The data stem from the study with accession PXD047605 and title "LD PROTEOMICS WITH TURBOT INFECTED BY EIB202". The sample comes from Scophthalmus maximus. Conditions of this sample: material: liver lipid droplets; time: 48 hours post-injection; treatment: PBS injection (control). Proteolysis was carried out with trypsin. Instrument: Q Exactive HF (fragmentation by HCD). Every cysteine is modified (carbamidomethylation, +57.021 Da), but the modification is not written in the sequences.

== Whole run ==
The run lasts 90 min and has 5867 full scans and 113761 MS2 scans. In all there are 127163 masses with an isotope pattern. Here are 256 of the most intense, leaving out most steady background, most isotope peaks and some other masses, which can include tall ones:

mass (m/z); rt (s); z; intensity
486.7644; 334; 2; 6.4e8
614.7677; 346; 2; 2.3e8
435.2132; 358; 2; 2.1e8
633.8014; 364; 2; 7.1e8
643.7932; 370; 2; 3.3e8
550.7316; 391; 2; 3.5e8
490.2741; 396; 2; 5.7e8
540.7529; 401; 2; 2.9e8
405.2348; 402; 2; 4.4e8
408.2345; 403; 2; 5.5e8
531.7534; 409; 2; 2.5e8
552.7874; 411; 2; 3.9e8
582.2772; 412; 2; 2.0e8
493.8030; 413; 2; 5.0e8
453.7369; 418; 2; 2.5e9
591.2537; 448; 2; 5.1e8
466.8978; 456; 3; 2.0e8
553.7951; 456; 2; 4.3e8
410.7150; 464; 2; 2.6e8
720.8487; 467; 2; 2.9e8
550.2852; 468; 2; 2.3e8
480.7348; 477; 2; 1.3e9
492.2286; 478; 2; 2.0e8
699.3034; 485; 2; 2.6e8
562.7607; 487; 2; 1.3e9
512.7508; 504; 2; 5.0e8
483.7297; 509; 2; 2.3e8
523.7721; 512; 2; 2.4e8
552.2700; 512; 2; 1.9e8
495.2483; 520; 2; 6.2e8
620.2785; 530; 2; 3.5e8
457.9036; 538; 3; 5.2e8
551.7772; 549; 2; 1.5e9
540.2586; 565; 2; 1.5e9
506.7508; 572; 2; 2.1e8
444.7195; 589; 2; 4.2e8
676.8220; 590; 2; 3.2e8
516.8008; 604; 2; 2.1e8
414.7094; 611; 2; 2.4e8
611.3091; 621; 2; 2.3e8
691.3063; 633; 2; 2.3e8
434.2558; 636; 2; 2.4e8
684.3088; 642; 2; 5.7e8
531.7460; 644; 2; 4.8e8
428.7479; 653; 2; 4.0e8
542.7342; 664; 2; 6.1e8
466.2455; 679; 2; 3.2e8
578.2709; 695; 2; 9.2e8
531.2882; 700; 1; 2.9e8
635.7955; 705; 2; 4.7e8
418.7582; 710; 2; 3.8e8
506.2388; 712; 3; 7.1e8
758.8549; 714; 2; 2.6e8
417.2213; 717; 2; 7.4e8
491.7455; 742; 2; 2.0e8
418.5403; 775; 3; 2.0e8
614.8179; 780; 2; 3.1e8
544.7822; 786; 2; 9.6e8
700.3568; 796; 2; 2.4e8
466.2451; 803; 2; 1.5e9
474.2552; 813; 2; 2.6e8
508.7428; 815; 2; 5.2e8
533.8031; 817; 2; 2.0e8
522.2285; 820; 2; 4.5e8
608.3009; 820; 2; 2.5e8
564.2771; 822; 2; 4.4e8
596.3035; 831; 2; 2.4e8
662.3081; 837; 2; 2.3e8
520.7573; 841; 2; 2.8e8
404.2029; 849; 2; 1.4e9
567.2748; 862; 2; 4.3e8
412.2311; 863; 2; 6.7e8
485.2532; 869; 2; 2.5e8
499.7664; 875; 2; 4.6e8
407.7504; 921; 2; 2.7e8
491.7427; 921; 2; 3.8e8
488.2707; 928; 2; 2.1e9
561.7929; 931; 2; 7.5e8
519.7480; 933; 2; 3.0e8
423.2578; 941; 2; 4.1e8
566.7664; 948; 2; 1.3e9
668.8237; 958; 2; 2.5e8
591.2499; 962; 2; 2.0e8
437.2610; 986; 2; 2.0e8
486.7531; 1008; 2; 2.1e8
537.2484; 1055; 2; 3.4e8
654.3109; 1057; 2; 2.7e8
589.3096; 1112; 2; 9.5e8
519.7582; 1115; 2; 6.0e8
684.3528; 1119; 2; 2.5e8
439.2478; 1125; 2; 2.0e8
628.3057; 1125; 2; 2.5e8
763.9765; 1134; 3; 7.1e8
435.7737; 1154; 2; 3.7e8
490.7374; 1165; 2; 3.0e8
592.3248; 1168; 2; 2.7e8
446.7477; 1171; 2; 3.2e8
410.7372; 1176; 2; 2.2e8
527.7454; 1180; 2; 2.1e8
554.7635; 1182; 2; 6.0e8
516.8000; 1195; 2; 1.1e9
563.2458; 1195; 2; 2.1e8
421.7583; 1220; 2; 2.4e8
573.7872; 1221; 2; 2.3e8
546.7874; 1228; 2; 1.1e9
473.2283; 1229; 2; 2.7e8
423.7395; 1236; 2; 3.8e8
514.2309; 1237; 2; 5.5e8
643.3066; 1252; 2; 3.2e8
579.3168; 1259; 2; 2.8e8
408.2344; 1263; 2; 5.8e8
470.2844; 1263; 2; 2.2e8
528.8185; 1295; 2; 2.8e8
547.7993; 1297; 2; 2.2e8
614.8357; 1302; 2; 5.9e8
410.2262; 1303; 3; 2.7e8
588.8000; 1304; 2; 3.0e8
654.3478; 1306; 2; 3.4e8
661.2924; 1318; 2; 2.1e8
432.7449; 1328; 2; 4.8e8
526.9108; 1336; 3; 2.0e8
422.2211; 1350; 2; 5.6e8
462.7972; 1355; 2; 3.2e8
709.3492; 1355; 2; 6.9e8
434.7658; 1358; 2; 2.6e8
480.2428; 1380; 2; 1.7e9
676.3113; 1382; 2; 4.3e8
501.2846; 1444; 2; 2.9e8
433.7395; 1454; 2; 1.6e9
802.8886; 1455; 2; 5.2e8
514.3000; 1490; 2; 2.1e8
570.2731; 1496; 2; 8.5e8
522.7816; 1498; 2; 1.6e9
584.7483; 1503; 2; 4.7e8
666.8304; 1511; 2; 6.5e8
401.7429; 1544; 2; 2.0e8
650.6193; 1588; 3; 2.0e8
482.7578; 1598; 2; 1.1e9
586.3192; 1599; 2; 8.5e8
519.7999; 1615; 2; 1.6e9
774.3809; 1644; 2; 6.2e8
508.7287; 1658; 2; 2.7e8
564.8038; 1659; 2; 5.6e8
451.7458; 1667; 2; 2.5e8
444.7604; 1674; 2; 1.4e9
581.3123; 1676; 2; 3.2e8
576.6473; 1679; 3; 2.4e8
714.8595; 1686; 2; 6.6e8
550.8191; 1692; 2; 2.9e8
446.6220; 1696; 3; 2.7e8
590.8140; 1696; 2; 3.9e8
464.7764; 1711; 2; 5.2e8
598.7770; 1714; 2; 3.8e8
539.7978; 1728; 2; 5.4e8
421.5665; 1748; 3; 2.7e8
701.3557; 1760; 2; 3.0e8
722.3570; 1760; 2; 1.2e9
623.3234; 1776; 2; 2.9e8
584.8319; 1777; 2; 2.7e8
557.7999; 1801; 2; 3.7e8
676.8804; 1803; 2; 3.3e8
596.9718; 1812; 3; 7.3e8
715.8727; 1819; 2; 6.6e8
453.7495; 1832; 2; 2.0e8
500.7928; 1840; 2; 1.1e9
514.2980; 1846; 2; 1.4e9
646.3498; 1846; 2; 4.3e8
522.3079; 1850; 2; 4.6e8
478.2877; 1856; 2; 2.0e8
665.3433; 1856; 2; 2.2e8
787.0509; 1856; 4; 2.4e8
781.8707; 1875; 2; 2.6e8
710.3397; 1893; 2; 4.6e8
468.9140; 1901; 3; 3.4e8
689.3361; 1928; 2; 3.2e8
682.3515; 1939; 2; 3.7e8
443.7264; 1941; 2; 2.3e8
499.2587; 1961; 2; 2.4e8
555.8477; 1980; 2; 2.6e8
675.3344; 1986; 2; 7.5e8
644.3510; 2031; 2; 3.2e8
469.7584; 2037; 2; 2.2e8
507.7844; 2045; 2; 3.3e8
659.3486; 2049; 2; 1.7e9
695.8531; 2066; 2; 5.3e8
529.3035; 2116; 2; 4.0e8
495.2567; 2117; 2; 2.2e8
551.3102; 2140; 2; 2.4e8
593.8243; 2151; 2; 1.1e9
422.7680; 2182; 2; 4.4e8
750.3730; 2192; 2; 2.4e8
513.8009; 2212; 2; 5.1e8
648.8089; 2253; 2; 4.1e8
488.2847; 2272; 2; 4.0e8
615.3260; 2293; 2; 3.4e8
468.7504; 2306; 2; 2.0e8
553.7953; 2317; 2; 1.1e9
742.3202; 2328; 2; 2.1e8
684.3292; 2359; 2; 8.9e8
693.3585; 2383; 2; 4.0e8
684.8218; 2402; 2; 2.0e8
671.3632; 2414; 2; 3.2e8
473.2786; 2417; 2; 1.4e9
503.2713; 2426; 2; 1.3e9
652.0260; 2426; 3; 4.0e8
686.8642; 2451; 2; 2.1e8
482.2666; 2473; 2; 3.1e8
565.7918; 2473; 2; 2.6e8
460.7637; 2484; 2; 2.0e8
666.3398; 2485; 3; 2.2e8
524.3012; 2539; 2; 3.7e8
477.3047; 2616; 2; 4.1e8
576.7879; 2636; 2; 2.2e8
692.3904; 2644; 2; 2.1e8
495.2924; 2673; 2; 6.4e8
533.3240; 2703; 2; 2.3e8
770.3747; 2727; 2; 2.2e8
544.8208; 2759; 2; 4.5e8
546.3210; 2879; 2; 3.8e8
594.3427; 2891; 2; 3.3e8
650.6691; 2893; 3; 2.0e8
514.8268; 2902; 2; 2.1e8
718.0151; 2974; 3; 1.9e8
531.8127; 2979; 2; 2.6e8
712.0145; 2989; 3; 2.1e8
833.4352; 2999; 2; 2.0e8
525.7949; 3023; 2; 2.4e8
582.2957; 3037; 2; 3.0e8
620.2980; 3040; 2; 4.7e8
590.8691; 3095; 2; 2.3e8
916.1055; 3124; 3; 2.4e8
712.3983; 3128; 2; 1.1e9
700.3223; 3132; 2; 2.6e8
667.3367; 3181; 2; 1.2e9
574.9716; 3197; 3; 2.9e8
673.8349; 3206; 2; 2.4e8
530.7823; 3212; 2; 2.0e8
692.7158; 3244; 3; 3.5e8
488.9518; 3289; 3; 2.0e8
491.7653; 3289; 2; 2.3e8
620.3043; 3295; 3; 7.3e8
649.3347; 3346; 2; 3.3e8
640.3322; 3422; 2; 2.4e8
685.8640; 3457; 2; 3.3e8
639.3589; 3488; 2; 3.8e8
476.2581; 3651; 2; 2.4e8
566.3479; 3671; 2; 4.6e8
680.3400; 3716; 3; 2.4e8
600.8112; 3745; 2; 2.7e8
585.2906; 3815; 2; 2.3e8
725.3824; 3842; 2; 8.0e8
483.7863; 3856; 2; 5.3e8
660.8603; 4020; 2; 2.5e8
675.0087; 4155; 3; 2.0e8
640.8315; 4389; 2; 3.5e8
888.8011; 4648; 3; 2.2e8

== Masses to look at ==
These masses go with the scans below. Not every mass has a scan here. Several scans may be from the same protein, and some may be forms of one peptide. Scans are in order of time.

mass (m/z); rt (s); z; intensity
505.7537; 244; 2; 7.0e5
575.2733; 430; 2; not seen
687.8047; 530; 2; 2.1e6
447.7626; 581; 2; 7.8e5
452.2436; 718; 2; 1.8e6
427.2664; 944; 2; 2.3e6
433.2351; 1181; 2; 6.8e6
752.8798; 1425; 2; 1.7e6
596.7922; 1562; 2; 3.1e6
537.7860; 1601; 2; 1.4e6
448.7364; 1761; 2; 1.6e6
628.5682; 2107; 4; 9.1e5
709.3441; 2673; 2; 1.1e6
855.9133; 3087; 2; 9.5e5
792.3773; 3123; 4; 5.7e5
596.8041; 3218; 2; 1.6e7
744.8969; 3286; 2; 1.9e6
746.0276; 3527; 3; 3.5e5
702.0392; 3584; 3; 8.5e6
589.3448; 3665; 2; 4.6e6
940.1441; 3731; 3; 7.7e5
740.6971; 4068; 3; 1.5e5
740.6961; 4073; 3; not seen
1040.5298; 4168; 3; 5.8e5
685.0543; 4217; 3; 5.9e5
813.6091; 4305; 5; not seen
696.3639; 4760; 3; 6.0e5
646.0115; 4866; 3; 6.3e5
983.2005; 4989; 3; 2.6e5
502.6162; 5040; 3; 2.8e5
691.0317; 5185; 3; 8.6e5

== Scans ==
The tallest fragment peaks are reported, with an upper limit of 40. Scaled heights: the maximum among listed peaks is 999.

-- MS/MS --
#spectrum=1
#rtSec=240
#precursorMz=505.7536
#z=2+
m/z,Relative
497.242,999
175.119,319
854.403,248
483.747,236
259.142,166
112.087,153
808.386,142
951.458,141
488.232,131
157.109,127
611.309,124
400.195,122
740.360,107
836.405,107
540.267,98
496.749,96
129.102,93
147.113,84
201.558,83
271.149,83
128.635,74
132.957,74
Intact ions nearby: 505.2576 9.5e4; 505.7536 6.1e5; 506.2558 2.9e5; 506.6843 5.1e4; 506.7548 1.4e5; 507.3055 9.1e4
Candidate: RNEAYTTR
Confidence: firm
Fragment annotation:
ion	m/z
imm(R-NH3)	112.087
y1-H2O	157.109
y1	175.119
y2-NH3	259.142
b2	271.149
b3	400.195
parent-H2O^2	496.749
parent-NH3^2	497.242
y4	540.267
y5	611.309
y6	740.360
b7	836.405
y7	854.403

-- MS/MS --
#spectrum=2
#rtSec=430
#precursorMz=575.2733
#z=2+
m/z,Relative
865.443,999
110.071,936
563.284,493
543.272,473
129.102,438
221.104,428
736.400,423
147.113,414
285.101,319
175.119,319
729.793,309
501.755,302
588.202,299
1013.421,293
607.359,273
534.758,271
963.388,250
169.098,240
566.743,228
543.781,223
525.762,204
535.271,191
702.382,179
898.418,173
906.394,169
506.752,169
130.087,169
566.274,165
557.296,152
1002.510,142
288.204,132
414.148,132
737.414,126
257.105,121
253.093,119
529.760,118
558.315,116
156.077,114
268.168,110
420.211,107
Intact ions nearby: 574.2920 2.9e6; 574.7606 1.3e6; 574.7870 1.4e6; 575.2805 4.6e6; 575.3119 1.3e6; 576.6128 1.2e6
Candidate: M[+15.9949]HEEGVIYR
Confidence: firm
Fragment annotation:
ion	m/z
imm(H)	110.071
y1	175.119
b2-CH4SO	221.104
a2	257.105
b2	285.101
b3	414.148
y8^2	501.755
parent-CH4SO^2	543.272
parent-H2O^2	566.274
y5	607.359
y6	736.400
y7	865.443
y8	1002.510

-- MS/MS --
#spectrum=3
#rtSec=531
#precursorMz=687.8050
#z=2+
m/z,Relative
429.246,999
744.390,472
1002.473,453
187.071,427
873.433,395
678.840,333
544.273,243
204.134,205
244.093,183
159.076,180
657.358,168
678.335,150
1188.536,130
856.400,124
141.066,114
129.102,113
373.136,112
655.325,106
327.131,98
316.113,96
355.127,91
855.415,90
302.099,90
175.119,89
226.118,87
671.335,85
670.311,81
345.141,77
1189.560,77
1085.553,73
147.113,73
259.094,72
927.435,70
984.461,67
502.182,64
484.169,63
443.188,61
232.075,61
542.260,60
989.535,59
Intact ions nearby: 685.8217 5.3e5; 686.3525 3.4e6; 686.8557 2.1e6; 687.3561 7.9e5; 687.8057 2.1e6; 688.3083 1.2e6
Candidate: ADGEEESLDPQGK
Confidence: firm
Fragment annotation:
ion	m/z
y1-H2O	129.102
y1	147.113
a2	159.076
b2	187.071
y2	204.134
PQ internal	226.118
b3	244.093
EE internal	259.094
DGE internal	302.099
GEE internal	316.113
a4	345.141
b4-H2O	355.127
b4	373.136
y4	429.246
b5-H2O	484.169
b5	502.182
y5	544.273
y6	657.358
y7	744.390
y8-H2O	855.415
y8-NH3	856.400
y8	873.433
y9-H2O	984.461
y9	1002.473
y11	1188.536

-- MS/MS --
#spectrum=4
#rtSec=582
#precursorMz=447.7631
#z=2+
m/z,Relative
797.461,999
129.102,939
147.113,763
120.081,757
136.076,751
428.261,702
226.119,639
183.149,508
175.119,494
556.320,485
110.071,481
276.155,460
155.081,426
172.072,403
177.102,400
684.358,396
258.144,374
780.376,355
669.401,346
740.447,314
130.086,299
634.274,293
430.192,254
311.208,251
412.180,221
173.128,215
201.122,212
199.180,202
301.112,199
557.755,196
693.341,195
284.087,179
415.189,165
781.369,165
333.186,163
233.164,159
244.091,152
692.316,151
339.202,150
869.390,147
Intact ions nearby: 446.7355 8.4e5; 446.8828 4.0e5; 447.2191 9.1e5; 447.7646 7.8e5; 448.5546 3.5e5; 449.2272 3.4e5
Candidate: PGAIQPVGR
Confidence: firm
Fragment annotation:
ion	m/z
b2	155.081
y1	175.119
b3	226.119
a4	311.208
b4	339.202
y4	428.261
y5	556.320
y6	669.401
y7	740.447
y8	797.461

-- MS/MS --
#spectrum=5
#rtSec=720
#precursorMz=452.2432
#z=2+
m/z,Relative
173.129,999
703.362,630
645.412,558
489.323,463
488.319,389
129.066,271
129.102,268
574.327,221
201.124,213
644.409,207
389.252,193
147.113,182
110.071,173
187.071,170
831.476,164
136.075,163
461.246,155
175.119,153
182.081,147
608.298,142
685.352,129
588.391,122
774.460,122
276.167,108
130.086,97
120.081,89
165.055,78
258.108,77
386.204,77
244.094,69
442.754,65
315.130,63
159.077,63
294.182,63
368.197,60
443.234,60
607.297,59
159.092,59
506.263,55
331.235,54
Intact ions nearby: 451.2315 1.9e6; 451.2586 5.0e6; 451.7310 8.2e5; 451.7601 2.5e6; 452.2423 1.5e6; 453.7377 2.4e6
Candidate: SLEQDALK
Confidence: firm
Fragment annotation:
ion	m/z
y1-H2O	129.102
y1-NH3	130.086
y1	147.113
a2	173.129
b2	201.124
y3	331.235
parent-H2O^2	443.234
y5	574.327
y6-H2O	685.352
y6	703.362
Further peaks fit a co-eluting peptide: AGEGVVITR, 2+, precursor 451.26. Ions: b2 129.066, y1 175.119, b3 258.108, y2 276.167, b4 315.130, y3 389.252, y4 488.319, y6 644.409

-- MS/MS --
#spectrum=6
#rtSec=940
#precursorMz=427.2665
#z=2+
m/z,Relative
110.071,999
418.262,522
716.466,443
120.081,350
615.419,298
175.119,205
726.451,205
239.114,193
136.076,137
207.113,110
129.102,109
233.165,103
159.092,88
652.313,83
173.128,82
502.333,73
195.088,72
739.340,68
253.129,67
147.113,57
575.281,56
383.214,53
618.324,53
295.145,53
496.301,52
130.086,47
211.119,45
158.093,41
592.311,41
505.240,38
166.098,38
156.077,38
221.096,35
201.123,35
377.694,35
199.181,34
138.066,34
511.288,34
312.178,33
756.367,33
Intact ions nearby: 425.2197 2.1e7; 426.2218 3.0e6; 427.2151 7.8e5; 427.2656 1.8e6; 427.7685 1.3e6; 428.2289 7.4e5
Candidate: HTLTILR
Confidence: good
Fragment annotation:
ion	m/z
imm(H)	110.071
y1-NH3	158.093
y1	175.119
a2	211.119
b2	239.114
parent-H2O^2	418.262
y4	502.333
y5	615.419
y6	716.466

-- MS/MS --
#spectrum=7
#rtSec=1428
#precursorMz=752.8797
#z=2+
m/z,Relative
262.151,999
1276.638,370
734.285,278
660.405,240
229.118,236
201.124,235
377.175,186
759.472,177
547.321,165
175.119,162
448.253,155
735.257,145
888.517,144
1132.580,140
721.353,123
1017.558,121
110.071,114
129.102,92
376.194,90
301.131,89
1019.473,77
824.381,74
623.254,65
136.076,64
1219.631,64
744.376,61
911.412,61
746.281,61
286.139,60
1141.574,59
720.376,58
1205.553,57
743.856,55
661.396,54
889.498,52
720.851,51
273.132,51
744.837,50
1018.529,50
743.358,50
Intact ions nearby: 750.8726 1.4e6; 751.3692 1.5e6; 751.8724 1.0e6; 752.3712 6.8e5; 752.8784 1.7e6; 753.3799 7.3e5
Candidate: VEGSDEEVIVATTR
Confidence: firm
Fragment annotation:
ion	m/z
y1	175.119
a2	201.124
b2	229.118
b3	286.139
y4	448.253
y5	547.321
y6	660.405
b7	746.281
y7	759.472
y8	888.517
y9	1017.558
y10	1132.580
y12	1276.638

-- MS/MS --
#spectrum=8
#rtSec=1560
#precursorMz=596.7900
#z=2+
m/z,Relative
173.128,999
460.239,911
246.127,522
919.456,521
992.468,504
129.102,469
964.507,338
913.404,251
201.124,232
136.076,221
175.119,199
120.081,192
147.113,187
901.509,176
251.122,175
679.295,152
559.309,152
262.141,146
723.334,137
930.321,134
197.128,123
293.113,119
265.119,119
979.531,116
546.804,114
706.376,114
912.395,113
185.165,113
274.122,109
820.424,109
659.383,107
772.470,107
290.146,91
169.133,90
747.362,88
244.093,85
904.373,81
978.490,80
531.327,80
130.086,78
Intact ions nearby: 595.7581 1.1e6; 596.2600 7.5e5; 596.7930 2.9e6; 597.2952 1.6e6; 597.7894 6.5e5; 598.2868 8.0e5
Candidate: SLGDNFVPSEK
Confidence: good
Fragment annotation:
ion	m/z
imm(F)	120.081
y1-H2O	129.102
y1-NH3	130.086
y1	147.113
VP-CO internal	169.133
a2	173.128
VP internal	197.128
b2	201.124
y4	460.239
y5	559.309
y6	706.376
y7	820.424
y9	992.468

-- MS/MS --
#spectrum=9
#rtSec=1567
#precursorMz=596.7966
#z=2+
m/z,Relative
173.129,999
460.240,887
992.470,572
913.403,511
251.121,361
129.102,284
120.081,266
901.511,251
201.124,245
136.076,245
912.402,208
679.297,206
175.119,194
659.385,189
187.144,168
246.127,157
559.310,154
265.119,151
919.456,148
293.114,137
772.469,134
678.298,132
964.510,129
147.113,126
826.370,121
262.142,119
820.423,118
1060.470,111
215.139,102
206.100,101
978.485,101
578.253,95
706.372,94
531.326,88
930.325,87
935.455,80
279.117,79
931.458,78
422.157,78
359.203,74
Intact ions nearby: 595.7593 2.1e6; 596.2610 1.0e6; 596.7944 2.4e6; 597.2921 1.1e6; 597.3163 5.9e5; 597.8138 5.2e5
The same precursor as scan 8 and at about the same time. Shared peaks include scan 8's b2, y1, y4, y5, y6, y7 and y9.
Candidate: SLGDNFVPSEK
Confidence: firm
Fragment annotation:
ion	m/z
imm(F)	120.081
y1-H2O	129.102
y1	147.113
a2	173.129
b2	201.124
y4	460.240
y5	559.310
y6	706.372
y7	820.423
y8	935.455
y9	992.470

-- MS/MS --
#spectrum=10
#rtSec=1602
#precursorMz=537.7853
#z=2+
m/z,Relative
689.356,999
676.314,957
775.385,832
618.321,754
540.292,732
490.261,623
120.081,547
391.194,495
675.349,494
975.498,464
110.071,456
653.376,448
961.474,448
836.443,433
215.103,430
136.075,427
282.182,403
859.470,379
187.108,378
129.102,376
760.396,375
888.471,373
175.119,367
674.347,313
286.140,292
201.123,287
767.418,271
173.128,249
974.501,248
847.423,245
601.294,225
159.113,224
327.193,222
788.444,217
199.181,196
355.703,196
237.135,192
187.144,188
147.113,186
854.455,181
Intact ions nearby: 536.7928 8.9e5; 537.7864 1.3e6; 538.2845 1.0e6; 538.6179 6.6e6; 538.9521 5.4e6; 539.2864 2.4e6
Candidate: VSLVGEDDLK
Confidence: good
Fragment annotation:
ion	m/z
y1-H2O	129.102
y1	147.113
a2	159.113
b2	187.108
b3-H2O	282.182
VGE internal	286.140
y6	676.314
y7	775.385
y8	888.471
y9	975.498
Further peaks fit a co-eluting peptide: HVVGFLGGSAAQVSER, 3+, precursor 538.62. Ions: y1 175.119, b2 237.135, y3 391.194, y4 490.261, b5 540.292, y5 618.321, b6 653.376, y6 689.356, y7 760.396, b8 767.418, y8 847.423, b9 854.455, y10 961.474

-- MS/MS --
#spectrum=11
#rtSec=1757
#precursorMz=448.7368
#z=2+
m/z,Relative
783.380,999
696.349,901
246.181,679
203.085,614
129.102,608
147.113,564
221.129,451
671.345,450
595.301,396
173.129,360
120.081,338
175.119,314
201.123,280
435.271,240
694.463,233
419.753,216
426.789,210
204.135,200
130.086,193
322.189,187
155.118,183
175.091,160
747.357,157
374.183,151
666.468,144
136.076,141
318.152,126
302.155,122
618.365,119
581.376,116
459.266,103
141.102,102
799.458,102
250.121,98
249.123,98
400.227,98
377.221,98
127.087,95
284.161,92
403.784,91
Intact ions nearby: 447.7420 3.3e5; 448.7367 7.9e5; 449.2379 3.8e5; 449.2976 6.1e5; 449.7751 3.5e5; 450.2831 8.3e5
Candidate: LSTCLFR
Confidence: firm
Fragment annotation:
ion	m/z
imm(F)	120.081
a2	173.129
y1	175.119
b2	201.123
b3-H2O	284.161
y2	322.189
y3	435.271
y4	595.301
y5	696.349
y6	783.380

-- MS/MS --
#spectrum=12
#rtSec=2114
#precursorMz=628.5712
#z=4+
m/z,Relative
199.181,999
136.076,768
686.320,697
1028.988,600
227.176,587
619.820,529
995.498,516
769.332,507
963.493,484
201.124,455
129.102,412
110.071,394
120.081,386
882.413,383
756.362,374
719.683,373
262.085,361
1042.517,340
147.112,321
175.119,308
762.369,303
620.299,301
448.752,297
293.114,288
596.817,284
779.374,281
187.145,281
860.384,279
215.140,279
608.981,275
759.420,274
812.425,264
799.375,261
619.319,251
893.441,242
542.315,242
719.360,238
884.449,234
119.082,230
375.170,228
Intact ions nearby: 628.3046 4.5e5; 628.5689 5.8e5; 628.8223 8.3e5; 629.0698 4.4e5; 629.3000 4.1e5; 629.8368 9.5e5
Candidate: LLEVN[+0.9840]GVDLHEEEHHTAVEALR
Confidence: fair
Other possibilities: LLEVNGVDLHEEEHHTAVEALR selected as M+1 (speculative)
The extra dalton could be deamidation or an isotope peak.
Fragment annotation (top candidate):
ion	m/z
imm(H)	110.071
y1	175.119
a2	199.181
b2	227.176
y8^2	448.752
y18^3	686.320
y19^3	719.360
y20^3	762.369
y13^2	779.374
b14-H2O^2	799.375
y15^2	893.441
y18^2	1028.988

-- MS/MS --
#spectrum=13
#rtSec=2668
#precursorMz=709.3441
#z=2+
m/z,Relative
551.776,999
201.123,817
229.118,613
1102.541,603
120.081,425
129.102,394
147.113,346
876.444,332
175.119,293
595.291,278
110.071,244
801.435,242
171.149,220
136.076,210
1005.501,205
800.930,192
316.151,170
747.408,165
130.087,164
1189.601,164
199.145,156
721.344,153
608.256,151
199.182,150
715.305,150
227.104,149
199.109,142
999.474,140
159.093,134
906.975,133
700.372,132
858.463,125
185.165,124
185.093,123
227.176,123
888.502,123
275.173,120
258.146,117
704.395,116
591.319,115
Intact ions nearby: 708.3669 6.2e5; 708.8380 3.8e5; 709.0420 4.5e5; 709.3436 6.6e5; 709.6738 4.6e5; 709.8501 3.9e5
Candidate: DLSPEEMDIIQK
Confidence: good
Fragment annotation:
ion	m/z
y1-H2O	129.102
y1-NH3	130.087
y1	147.113
SP internal	185.093
PE-CO internal	199.109
II-CO internal	199.182
a2	201.123
PE internal	227.104
II internal	227.176
b2	229.118
y2-NH3	258.146
y2	275.173
b3	316.151
y9^2	551.776
y10^2	595.291
y6	747.408
y7	876.444
y8	1005.501
y9	1102.541

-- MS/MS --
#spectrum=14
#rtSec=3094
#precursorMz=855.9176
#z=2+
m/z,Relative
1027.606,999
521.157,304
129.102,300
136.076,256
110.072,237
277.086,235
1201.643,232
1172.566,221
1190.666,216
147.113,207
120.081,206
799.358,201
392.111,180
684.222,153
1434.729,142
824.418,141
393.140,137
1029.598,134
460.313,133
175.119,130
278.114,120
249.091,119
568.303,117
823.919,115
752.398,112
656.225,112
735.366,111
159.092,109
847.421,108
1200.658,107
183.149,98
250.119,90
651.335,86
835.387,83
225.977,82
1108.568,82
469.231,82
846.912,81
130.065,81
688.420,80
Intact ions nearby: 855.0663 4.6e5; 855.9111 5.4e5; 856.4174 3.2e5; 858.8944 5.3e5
Candidate: M[+15.9949]EDEYPIEEVTLVK
Confidence: good
Fragment annotation:
ion	m/z
y1-H2O	129.102
imm(Y)	136.076
y1	147.113
a2	249.091
b2	277.086
b3	392.111
y4	460.313
PIEE internal	469.231
b4	521.157
a5	656.225
b5	684.222
y6	688.420
parent-H2O^2	846.912
parent-H2O^2 isotope	847.421
y9	1027.606
y10	1190.666
y12	1434.729

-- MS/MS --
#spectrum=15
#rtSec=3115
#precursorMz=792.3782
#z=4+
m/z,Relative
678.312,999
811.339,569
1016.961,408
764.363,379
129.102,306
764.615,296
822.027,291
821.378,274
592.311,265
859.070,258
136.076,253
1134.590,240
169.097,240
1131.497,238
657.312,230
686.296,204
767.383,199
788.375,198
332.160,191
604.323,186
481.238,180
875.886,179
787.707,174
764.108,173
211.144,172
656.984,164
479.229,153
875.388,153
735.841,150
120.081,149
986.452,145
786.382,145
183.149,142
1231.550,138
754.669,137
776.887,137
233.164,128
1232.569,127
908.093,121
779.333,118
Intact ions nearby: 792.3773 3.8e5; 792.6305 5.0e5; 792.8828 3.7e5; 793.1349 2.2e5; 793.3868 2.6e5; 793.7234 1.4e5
Candidate: IPAYFITVNDPSVKPGEDM[+15.9949]DGHYWVSGR
Confidence: good
Fragment annotation:
ion	m/z
imm(F)	120.081
imm(Y)	136.076
PA internal	169.097
a2	183.149
b2	211.144
PAY internal	332.160
PAYF internal	479.229
y8^2	481.238
b5	592.311
y5	604.323
y18^3	678.312
y20^3	754.669
y27^4	764.108
y27^4 isotope	764.363
y27^4 2nd isotope	764.615
y6	767.383
y14^2	811.339
y22^3	821.378
y23^3	859.070
y15^2	875.388
y15^2 isotope	875.886
y24^3	908.093
y18^2	1016.961
y20^2	1131.497
b10	1134.590
y22^2	1231.550

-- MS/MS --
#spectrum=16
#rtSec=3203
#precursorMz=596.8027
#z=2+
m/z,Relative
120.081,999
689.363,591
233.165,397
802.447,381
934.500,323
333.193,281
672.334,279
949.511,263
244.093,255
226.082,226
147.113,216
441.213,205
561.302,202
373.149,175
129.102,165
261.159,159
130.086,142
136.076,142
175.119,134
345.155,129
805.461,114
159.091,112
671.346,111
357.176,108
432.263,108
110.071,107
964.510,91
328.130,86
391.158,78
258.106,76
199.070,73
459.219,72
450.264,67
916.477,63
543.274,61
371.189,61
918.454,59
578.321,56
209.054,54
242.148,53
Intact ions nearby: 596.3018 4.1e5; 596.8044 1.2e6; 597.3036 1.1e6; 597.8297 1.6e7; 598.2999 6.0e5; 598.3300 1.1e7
Candidate: ENFIQEVWK
Confidence: firm
Fragment annotation:
ion	m/z
imm(F)	120.081
y1-H2O	129.102
y1-NH3	130.086
y1	147.113
imm(W)	159.091
b2-H2O	226.082
FI-CO internal	233.165
IQ internal	242.148
b2	244.093
FI internal	261.159
y2	333.193
QEV internal	357.176
b3-H2O	373.149
b3	391.158
y3	432.263
y4	561.302
y5-H2O	671.346
y5-NH3	672.334
y5	689.363
y6	802.447
y7	949.511

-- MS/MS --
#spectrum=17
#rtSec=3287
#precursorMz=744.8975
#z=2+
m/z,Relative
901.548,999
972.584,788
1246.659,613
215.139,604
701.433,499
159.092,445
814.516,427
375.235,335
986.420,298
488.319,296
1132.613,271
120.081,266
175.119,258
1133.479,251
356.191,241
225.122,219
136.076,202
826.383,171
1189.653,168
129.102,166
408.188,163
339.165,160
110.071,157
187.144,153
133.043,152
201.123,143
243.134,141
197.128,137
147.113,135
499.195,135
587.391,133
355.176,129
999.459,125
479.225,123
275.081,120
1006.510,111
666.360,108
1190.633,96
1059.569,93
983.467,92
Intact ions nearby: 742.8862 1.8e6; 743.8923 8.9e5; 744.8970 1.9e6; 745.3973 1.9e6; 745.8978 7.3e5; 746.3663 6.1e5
Candidate: ELGGCASLNVLSLR
Confidence: firm
Fragment annotation:
ion	m/z
imm(C(cam))	133.043
y1	175.119
SL internal	201.123
a2	215.139
b2-H2O	225.122
b2	243.134
GGC internal	275.081
b4-H2O	339.165
y3	375.235
y4	488.319
b5-H2O	499.195
y5	587.391
y6	701.433
y7	814.516
y8	901.548
y9	972.584
b10-H2O	983.467
y10	1132.613
y12	1246.659

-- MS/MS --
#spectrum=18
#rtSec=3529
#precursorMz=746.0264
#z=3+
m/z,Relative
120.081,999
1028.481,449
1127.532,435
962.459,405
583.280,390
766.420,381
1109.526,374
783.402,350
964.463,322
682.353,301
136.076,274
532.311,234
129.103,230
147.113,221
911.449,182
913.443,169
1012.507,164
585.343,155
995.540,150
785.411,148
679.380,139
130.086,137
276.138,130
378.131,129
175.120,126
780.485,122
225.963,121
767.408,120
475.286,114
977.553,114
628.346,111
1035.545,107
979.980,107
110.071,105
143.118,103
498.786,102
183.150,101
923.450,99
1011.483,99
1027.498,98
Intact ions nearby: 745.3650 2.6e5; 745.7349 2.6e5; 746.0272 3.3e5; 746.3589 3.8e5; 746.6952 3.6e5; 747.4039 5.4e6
Candidate: KM[+15.9949]PIVFDDFVDM[+15.9949]SFGTGAVK
Confidence: firm
Fragment annotation:
ion	m/z
imm(F)	120.081
y1-H2O	129.103
y1-NH3	130.086
y1	147.113
b2	276.138
FDD internal	378.131
y5	475.286
y6	532.311
b5	585.343
y7	679.380
y8	766.420
y9	913.443
y17-H2O^2	923.450
b8	962.459
y10	1028.481
b9	1109.526
y11	1127.532
Further peaks fit a co-eluting peptide: IVHGLFLNTLDTQTVSFSSR, 3+, precursor 745.73. Ions: y1 175.120, y5 583.280, y6 682.353, y7 783.402, y9 1012.507

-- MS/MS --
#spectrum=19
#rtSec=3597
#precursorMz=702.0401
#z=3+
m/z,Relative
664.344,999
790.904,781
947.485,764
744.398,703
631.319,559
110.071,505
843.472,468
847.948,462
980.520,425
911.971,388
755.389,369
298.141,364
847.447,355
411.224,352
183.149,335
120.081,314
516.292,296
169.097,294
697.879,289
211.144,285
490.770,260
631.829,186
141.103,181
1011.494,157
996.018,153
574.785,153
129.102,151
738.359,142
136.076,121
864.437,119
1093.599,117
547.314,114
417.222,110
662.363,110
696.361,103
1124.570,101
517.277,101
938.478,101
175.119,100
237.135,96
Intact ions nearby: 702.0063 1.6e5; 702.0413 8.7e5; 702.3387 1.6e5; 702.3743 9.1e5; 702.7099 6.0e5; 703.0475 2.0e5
Candidate: LPAELADATELHVLDVAGNR
Confidence: firm
Fragment annotation:
ion	m/z
imm(H)	110.071
PA-CO internal	141.103
PA internal	169.097
y1	175.119
a2	183.149
b2	211.144
HV internal	237.135
PAE internal	298.141
b4	411.224
y4	417.222
y9^2	490.770
y5	516.292
y10^2	547.314
y6	631.319
y12^2	662.363
y19^3	664.344
parent-NH3^3	696.361
y13^2	697.879
y7	744.398
y14^2	755.389
y15^2	790.904
y8	843.472
y16^2	847.447
y16^2 isotope	847.948
b9-H2O	864.437
y17^2	911.971
y18-H2O^2	938.478
y18^2	947.485
y9	980.520
y19^2	996.018
b10	1011.494
y10	1093.599
b11	1124.570

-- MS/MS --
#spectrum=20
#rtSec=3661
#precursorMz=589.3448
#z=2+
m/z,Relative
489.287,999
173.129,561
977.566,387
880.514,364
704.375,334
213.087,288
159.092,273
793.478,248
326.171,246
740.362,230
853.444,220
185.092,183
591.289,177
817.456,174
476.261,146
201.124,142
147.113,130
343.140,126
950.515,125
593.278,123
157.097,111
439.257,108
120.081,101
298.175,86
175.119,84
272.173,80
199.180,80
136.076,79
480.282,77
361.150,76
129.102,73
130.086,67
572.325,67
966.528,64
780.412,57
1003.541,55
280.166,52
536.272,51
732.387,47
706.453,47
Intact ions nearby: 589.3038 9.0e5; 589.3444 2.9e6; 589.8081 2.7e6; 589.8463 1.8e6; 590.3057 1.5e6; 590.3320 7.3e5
Candidate: SLPSSLSFLVK
Confidence: firm
Fragment annotation:
ion	m/z
imm(F)	120.081
y1-H2O	129.102
y1-NH3	130.086
y1	147.113
PS-CO internal	157.097
a2	173.129
PS internal	185.092
b2	201.124
b3-H2O	280.166
b3	298.175
y9-H2O^2	480.282
y9^2	489.287
y6	706.453
y7	793.478
y8	880.514
y9	977.566

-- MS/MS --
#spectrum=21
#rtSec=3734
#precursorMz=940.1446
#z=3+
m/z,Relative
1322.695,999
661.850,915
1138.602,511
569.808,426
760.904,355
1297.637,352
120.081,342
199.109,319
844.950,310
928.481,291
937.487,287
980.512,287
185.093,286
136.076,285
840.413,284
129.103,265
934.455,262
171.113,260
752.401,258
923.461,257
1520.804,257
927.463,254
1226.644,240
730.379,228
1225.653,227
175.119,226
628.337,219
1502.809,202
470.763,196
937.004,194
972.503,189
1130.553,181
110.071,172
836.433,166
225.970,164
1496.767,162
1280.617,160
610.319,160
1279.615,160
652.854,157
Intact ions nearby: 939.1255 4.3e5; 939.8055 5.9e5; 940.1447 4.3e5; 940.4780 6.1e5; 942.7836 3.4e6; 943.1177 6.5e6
Candidate: GTLDQLTESPSPAPTPSPTPLEELSPR selected as M+1
Confidence: good
Fragment annotation:
ion	m/z
PT-CO internal	171.113
y1	175.119
SP internal	185.093
PT internal	199.109
y8^2	470.763
y10^2	569.808
b6-H2O	610.319
b6	628.337
y12-H2O^2	652.854
y12^2	661.850
y6	730.379
y14-NH3^2	752.401
y14^2	760.904
y16-NH3^2	836.433
b8-H2O	840.413
y16^2	844.950
b9-H2O	927.463
y18-NH3^2	928.481
y18^2	937.004
y19^2	980.512
y10	1138.602
y11	1225.653
b13-H2O	1279.615
b13-NH3	1280.617
b13	1297.637
y12	1322.695
y14-H2O	1502.809
y14	1520.804

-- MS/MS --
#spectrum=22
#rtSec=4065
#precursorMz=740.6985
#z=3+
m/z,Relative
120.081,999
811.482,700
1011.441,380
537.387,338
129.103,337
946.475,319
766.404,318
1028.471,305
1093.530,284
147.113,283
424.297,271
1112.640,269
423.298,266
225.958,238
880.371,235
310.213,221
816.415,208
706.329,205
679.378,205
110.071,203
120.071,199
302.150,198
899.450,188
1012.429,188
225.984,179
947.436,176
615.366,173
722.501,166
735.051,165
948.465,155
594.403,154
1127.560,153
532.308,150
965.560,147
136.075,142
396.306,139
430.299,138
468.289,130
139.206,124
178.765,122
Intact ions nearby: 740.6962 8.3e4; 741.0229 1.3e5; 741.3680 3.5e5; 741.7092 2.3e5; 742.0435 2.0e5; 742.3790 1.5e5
Against scan 18, the neutral mass is about 15.98 Da lighter. The peaks in common include scan 18's y1, y6, y7, y8 and y10. Moved by the same mass: scan 18's b8 to 946.475, b9 to 1093.530.
Candidate: KMPIVFDDFVDM[+15.9949]SFGTGAVK
Confidence: good
Fragment annotation:
ion	m/z
imm(F)	120.081
y1-H2O	129.103
y1	147.113
PIV internal	310.213
y6	532.308
y7	679.378
y8	766.404
b8	946.475
y10-NH3	1011.441
y10	1028.471
b9	1093.530
y11	1127.560

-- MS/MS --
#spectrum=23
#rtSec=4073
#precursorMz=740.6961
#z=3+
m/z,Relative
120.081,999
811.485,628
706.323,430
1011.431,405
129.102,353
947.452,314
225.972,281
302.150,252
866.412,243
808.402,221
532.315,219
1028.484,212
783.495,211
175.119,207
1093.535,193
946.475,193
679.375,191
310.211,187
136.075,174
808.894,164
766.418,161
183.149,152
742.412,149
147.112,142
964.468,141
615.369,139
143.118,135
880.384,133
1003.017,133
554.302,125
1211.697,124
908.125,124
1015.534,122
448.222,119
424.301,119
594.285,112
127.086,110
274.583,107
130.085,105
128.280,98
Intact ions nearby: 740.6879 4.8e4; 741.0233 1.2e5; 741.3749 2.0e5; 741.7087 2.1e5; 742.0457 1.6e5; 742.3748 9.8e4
The same precursor as scan 22 and at about the same time. The peaks in common include scan 22's b8, b9, y1, y6, y7, y8 and y10.
Candidate: KMPIVFDDFVDM[+15.9949]SFGTGAVK
Confidence: good
Fragment annotation:
ion	m/z
imm(F)	120.081
y1-H2O	129.102
y1-NH3	130.085
y1	147.112
y9-H2O^2	448.222
y6	532.315
y7	679.375
y8	766.418
b8	946.475
y10-NH3	1011.431
y10	1028.484
b9	1093.535

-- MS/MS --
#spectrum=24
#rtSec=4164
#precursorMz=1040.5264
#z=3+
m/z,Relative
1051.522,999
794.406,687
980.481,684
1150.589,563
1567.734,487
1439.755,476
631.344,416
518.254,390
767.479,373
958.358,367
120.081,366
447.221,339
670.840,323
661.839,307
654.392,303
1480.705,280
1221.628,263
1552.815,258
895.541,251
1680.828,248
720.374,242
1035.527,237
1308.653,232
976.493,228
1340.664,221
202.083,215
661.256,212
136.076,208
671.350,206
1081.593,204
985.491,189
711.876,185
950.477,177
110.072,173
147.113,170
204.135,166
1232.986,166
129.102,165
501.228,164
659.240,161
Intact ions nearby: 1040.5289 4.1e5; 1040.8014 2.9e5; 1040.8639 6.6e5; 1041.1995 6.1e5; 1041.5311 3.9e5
Candidate: SRPTLVLGAGEGDSVLSGDSAVAWYLADQGK
Confidence: firm
Fragment annotation:
ion	m/z
y1-H2O	129.102
imm(Y)	136.076
y1	147.113
y2	204.135
y4	447.221
y5-NH3	501.228
y5	518.254
y6	631.344
b6	654.392
b14-H2O^2	661.839
b14^2	670.840
b15-NH3^2	711.876
b15^2	720.374
b7	767.479
y7	794.406
b9	895.541
b21-H2O^2	976.493
y8	980.481
b21^2	985.491
y9	1051.522
b11	1081.593
y10	1150.589
y11	1221.628
y12	1308.653
b14	1340.664
b15	1439.755
y14	1480.705
b16	1552.815
y15	1567.734
y16	1680.828

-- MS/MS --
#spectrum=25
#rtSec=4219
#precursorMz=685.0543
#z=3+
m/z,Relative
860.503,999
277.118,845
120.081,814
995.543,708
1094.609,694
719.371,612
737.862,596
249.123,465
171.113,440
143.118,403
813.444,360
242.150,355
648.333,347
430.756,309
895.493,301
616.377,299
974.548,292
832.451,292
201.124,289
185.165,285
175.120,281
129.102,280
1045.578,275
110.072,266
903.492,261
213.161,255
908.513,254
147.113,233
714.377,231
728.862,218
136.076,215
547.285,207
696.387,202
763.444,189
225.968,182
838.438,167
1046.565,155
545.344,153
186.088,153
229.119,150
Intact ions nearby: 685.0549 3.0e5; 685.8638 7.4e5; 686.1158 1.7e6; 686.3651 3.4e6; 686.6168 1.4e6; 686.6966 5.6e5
Candidate: VAAVEASPGIIANPFATGIVR
Confidence: firm
Fragment annotation:
ion	m/z
imm(F)	120.081
a2	143.118
b2	171.113
y1	175.120
b3	242.150
y8^2	430.756
y5	545.344
y6	616.377
y7	763.444
y8	860.503
b10	895.493
y9	974.548
y10	1045.578

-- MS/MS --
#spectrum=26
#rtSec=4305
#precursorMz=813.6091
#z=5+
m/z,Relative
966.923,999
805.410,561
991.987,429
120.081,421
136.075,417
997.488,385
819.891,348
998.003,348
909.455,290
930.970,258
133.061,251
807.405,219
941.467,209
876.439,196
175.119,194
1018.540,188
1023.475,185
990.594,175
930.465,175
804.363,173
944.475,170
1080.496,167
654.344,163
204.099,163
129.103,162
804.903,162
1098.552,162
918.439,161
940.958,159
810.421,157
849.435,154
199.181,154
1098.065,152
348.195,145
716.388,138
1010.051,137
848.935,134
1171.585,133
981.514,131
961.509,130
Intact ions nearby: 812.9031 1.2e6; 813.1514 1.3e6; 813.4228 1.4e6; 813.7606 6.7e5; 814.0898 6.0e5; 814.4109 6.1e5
Candidate: LPKPEAVAALLQGFGPDSLNLPTQAAEDQEEEQQHHR
Confidence: tentative
Fragment annotation:
ion	m/z
imm(F)	120.081
y1	175.119
y16^2	966.923
b10	990.594
b20^2	1010.051
y17^2	1023.475
y18^2	1080.496

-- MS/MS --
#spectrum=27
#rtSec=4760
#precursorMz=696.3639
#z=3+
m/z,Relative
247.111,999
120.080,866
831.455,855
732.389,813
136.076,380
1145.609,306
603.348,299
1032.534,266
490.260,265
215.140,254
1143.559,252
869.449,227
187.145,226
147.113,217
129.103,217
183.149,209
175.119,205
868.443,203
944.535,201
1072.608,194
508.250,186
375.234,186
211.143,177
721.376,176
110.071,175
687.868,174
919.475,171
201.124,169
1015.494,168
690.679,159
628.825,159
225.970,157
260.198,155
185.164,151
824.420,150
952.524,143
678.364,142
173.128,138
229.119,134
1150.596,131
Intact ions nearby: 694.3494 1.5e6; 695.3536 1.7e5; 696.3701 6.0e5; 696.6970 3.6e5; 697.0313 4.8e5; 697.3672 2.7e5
Candidate: LPPEVANFM[+15.9949]QLVELDISR
Confidence: firm
Fragment annotation:
ion	m/z
imm(F)	120.080
IS-CO internal	173.128
y1	175.119
a2	183.149
IS internal	201.124
b2	211.143
EV internal	229.119
y3	375.234
y4	490.260
y5	603.348
parent-NH3^3	690.679
b7	721.376
y6	732.389
y7	831.455
b8	868.443
b8 isotope	869.449
y8	944.535
b9	1015.494
y9	1072.608
b10	1143.559

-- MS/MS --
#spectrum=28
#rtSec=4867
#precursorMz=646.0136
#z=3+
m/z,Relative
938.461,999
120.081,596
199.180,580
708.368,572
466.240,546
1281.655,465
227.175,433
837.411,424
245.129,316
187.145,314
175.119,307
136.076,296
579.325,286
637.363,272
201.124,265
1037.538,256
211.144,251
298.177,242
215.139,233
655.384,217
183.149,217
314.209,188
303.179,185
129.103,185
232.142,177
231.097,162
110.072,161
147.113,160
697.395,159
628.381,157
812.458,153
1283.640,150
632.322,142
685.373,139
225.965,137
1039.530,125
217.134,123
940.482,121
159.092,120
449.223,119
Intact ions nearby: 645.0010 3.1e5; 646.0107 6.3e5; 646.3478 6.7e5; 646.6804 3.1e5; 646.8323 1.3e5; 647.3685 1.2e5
Candidate: LLSPLMPFVTEELYQR
Confidence: firm
Fragment annotation:
ion	m/z
imm(F)	120.081
imm(Y)	136.076
y1	175.119
PL-CO internal	183.149
a2	199.180
LS internal	201.124
PL internal	211.144
PF-CO internal	217.134
b2	227.175
TE internal	231.097
PF internal	245.129
LSP internal	298.177
y2	303.179
b3	314.209
y3	466.240
y4	579.325
y10-H2O^2	632.322
b6	655.384
PLMPFV internal	685.373
y5	708.368
y6	837.411
y7	938.461
y8	1037.538
y10	1281.655

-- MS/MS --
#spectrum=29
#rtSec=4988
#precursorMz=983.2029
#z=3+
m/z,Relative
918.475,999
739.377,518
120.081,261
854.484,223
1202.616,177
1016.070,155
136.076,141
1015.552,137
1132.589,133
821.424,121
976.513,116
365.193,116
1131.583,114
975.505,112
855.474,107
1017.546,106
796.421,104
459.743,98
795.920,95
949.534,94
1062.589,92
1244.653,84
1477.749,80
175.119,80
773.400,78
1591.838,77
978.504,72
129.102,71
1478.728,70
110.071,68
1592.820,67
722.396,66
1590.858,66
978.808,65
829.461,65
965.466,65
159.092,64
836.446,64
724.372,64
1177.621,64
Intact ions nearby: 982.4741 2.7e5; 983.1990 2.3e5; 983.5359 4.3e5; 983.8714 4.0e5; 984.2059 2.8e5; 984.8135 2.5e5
Candidate: HNLPFINILDENGLLINVPPPYLGM[+15.9949]K
Confidence: good
Fragment annotation:
ion	m/z
imm(H)	110.071
imm(F)	120.081
y1-H2O	129.102
imm(Y)	136.076
b3	365.193
y8^2	459.743
b6	722.396
y6	724.372
b13^2	739.377
b14^2	795.920
b14^2 isotope	796.421
y7	821.424
b7	836.446
y8-CH4SO	854.484
y8	918.475
b8	949.534
b18^2	1015.552
y9	1017.546
y10	1131.583
y10 isotope	1132.589
b10	1177.621
y11	1244.653
b13	1477.749
b14	1590.858

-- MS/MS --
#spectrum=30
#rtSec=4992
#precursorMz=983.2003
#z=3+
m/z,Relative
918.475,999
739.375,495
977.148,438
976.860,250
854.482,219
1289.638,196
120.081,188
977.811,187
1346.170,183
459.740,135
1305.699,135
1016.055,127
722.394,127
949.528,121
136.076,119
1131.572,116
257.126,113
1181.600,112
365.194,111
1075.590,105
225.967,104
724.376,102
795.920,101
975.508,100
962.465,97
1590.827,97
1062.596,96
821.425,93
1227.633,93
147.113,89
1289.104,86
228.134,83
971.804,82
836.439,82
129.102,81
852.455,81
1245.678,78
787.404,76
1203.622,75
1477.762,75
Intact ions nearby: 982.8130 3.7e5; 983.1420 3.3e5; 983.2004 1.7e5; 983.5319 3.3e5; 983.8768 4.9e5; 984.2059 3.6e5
Same precursor as scan 29 and at about the same time. The peaks in common include scan 29's b13^2, b14, b14^2, y6, y7, y8, y8^2 and y10.
Candidate: HNLPFINILDENGLLINVPPPYLGM[+15.9949]K
Confidence: firm
Fragment annotation:
ion	m/z
imm(F)	120.081
y1-H2O	129.102
imm(Y)	136.076
y1	147.113
NL internal	228.134
b3	365.194
y8^2	459.740
b6	722.394
y6	724.376
b13^2	739.375
b14-NH3^2	787.404
b14^2	795.920
y7	821.425
b7	836.439
b15^2	852.455
y8-CH4SO	854.482
y8	918.475
b8	949.528
b9	1062.596
y10	1131.572
y11-NH3	1227.633
b11-NH3	1289.638
b13	1477.762
b14	1590.827

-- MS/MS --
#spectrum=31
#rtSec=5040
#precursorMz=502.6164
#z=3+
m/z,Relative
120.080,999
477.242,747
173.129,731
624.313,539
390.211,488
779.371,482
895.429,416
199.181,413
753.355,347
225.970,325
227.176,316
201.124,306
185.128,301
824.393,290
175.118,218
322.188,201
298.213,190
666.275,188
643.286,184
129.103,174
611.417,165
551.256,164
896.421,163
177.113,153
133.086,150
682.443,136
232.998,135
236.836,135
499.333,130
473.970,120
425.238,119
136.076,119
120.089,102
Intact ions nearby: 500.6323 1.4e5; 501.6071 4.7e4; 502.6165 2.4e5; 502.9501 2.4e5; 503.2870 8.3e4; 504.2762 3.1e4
Candidate: SLLALIAAEFSGASR
Confidence: firm
Fragment annotation:
ion	m/z
imm(F)	120.080
a2	173.129
y1	175.118
LA internal	185.128
LL-CO internal	199.181
b2	201.124
LL internal	227.176
LLA internal	298.213
y4	390.211
y5	477.242
b6	611.417
y6	624.313
b7	682.443
y7	753.355
y8	824.393
y9	895.429

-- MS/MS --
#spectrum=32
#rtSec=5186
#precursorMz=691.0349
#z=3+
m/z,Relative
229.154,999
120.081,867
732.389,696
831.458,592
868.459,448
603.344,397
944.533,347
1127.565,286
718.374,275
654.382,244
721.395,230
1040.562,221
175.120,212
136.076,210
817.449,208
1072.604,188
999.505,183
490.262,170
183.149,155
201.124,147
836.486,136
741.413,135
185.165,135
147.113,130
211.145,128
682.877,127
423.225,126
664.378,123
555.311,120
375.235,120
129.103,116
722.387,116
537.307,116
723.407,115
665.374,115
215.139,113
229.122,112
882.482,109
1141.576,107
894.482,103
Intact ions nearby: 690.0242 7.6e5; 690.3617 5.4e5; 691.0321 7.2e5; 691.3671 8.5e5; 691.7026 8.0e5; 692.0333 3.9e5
Against scan 27, the neutral mass is about 15.99 Da lighter. Shared peaks include scan 27's y1, y3, y4, y5, y6, y7, y8 and y9. Shifted by that mass: scan 27's b9 to 999.505, b10 to 1127.565.
Candidate: LPPEVANFMQLVELDISR
Confidence: firm
Fragment annotation:
ion	m/z
imm(F)	120.081
y1	175.120
a2	183.149
IS internal	201.124
b2	211.145
y3	375.235
PPEV internal	423.225
y4	490.262
y5	603.344
b7	721.395
y6	732.389
y7	831.458
b8	868.459
y8	944.533
b9	999.505
y9	1072.604
b10	1127.565

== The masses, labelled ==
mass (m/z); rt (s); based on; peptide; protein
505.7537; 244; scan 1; RNEAYTTR; SCRIB
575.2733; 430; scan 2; M[+15.9949]HEEGVIYR; Valine--tRNA ligase (A0A6A4TMB9)
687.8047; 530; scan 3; ADGEEESLDPQGK; SCRIB
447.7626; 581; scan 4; PGAIQPVGR; SCRIB
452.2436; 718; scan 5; SLEQDALK; SCRIB
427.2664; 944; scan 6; HTLTILR; SCRIB
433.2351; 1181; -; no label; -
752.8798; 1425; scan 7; VEGSDEEVIVATTR; Valine--tRNA ligase (A0A6A4TMB9)
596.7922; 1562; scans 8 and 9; SLGDNFVPSEK; Valine--tRNA ligase (A0A6A4TMB9)
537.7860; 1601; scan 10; VSLVGEDDLK; SCRIB
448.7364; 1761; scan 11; LSTCLFR; SCRIB
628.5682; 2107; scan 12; LLEVN[+0.9840]GVDLHEEEHHTAVEALR (uncertain); SCRIB
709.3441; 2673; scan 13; DLSPEEMDIIQK; SCRIB
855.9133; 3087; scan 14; M[+15.9949]EDEYPIEEVTLVK; SCRIB
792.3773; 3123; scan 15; IPAYFITVNDPSVKPGEDM[+15.9949]DGHYWVSGR; Valine--tRNA ligase (A0A6A4TMB9)
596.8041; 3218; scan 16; ENFIQEVWK; Valine--tRNA ligase (A0A6A4TMB9)
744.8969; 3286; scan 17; ELGGCASLNVLSLR; SCRIB
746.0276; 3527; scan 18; KM[+15.9949]PIVFDDFVDM[+15.9949]SFGTGAVK; Valine--tRNA ligase (A0A6A4TMB9)
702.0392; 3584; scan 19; LPAELADATELHVLDVAGNR; SCRIB
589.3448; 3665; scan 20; SLPSSLSFLVK; SCRIB
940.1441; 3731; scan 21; GTLDQLTESPSPAPTPSPTPLEELSPR selected as M+1; SCRIB
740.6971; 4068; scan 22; KMPIVFDDFVDM[+15.9949]SFGTGAVK; Valine--tRNA ligase (A0A6A4TMB9)
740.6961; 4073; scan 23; KMPIVFDDFVDM[+15.9949]SFGTGAVK; Valine--tRNA ligase (A0A6A4TMB9)
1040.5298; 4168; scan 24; SRPTLVLGAGEGDSVLSGDSAVAWYLADQGK; Valine--tRNA ligase (A0A6A4TMB9)
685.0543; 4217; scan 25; VAAVEASPGIIANPFATGIVR; SCRIB
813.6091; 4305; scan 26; LPKPEAVAALLQGFGPDSLNLPTQAAEDQEEEQQHHR (uncertain); SCRIB, if the peptide is right
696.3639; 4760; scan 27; LPPEVANFM[+15.9949]QLVELDISR; SCRIB
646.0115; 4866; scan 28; LLSPLMPFVTEELYQR; Valine--tRNA ligase (A0A6A4TMB9)
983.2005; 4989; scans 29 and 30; HNLPFINILDENGLLINVPPPYLGM[+15.9949]K; Valine--tRNA ligase (A0A6A4TMB9)
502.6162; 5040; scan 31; SLLALIAAEFSGASR; Valine--tRNA ligase (A0A6A4TMB9)
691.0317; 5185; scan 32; LPPEVANFMQLVELDISR; SCRIB

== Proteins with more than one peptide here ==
- Scans 1, 3, 4, 5, 6, 10, 11, 12, 13, 14, 17, 19, 20, 21, 25, 27 and 32: 16 peptides of Protein scribble homolog (SCRIB, A0A8D3B1B8). These scans cover residues 74-91, 165-175, 330-343, 350-369, 491-511, 675-681, 728-749, 807-813, 939-952, 1140-1160, 1173-1184, 1274-1282, 1416-1425, 1599-1606 and 1621-1647 of its 1743 residues. Scan 26 may belong here too.
- Scans 2, 7, 8, 9, 15, 16, 18, 22, 23, 24, 28, 29, 30 and 31: 10 peptides of Valine--tRNA ligase (F2P81_002077, A0A6A4TMB9). These scans cover residues 633-647, 663-693, 1037-1045, 1089-1097, 1149-1162, 1197-1216, 1232-1257, 1356-1383, 1588-1598 and 1689-1704 of its 1899 residues.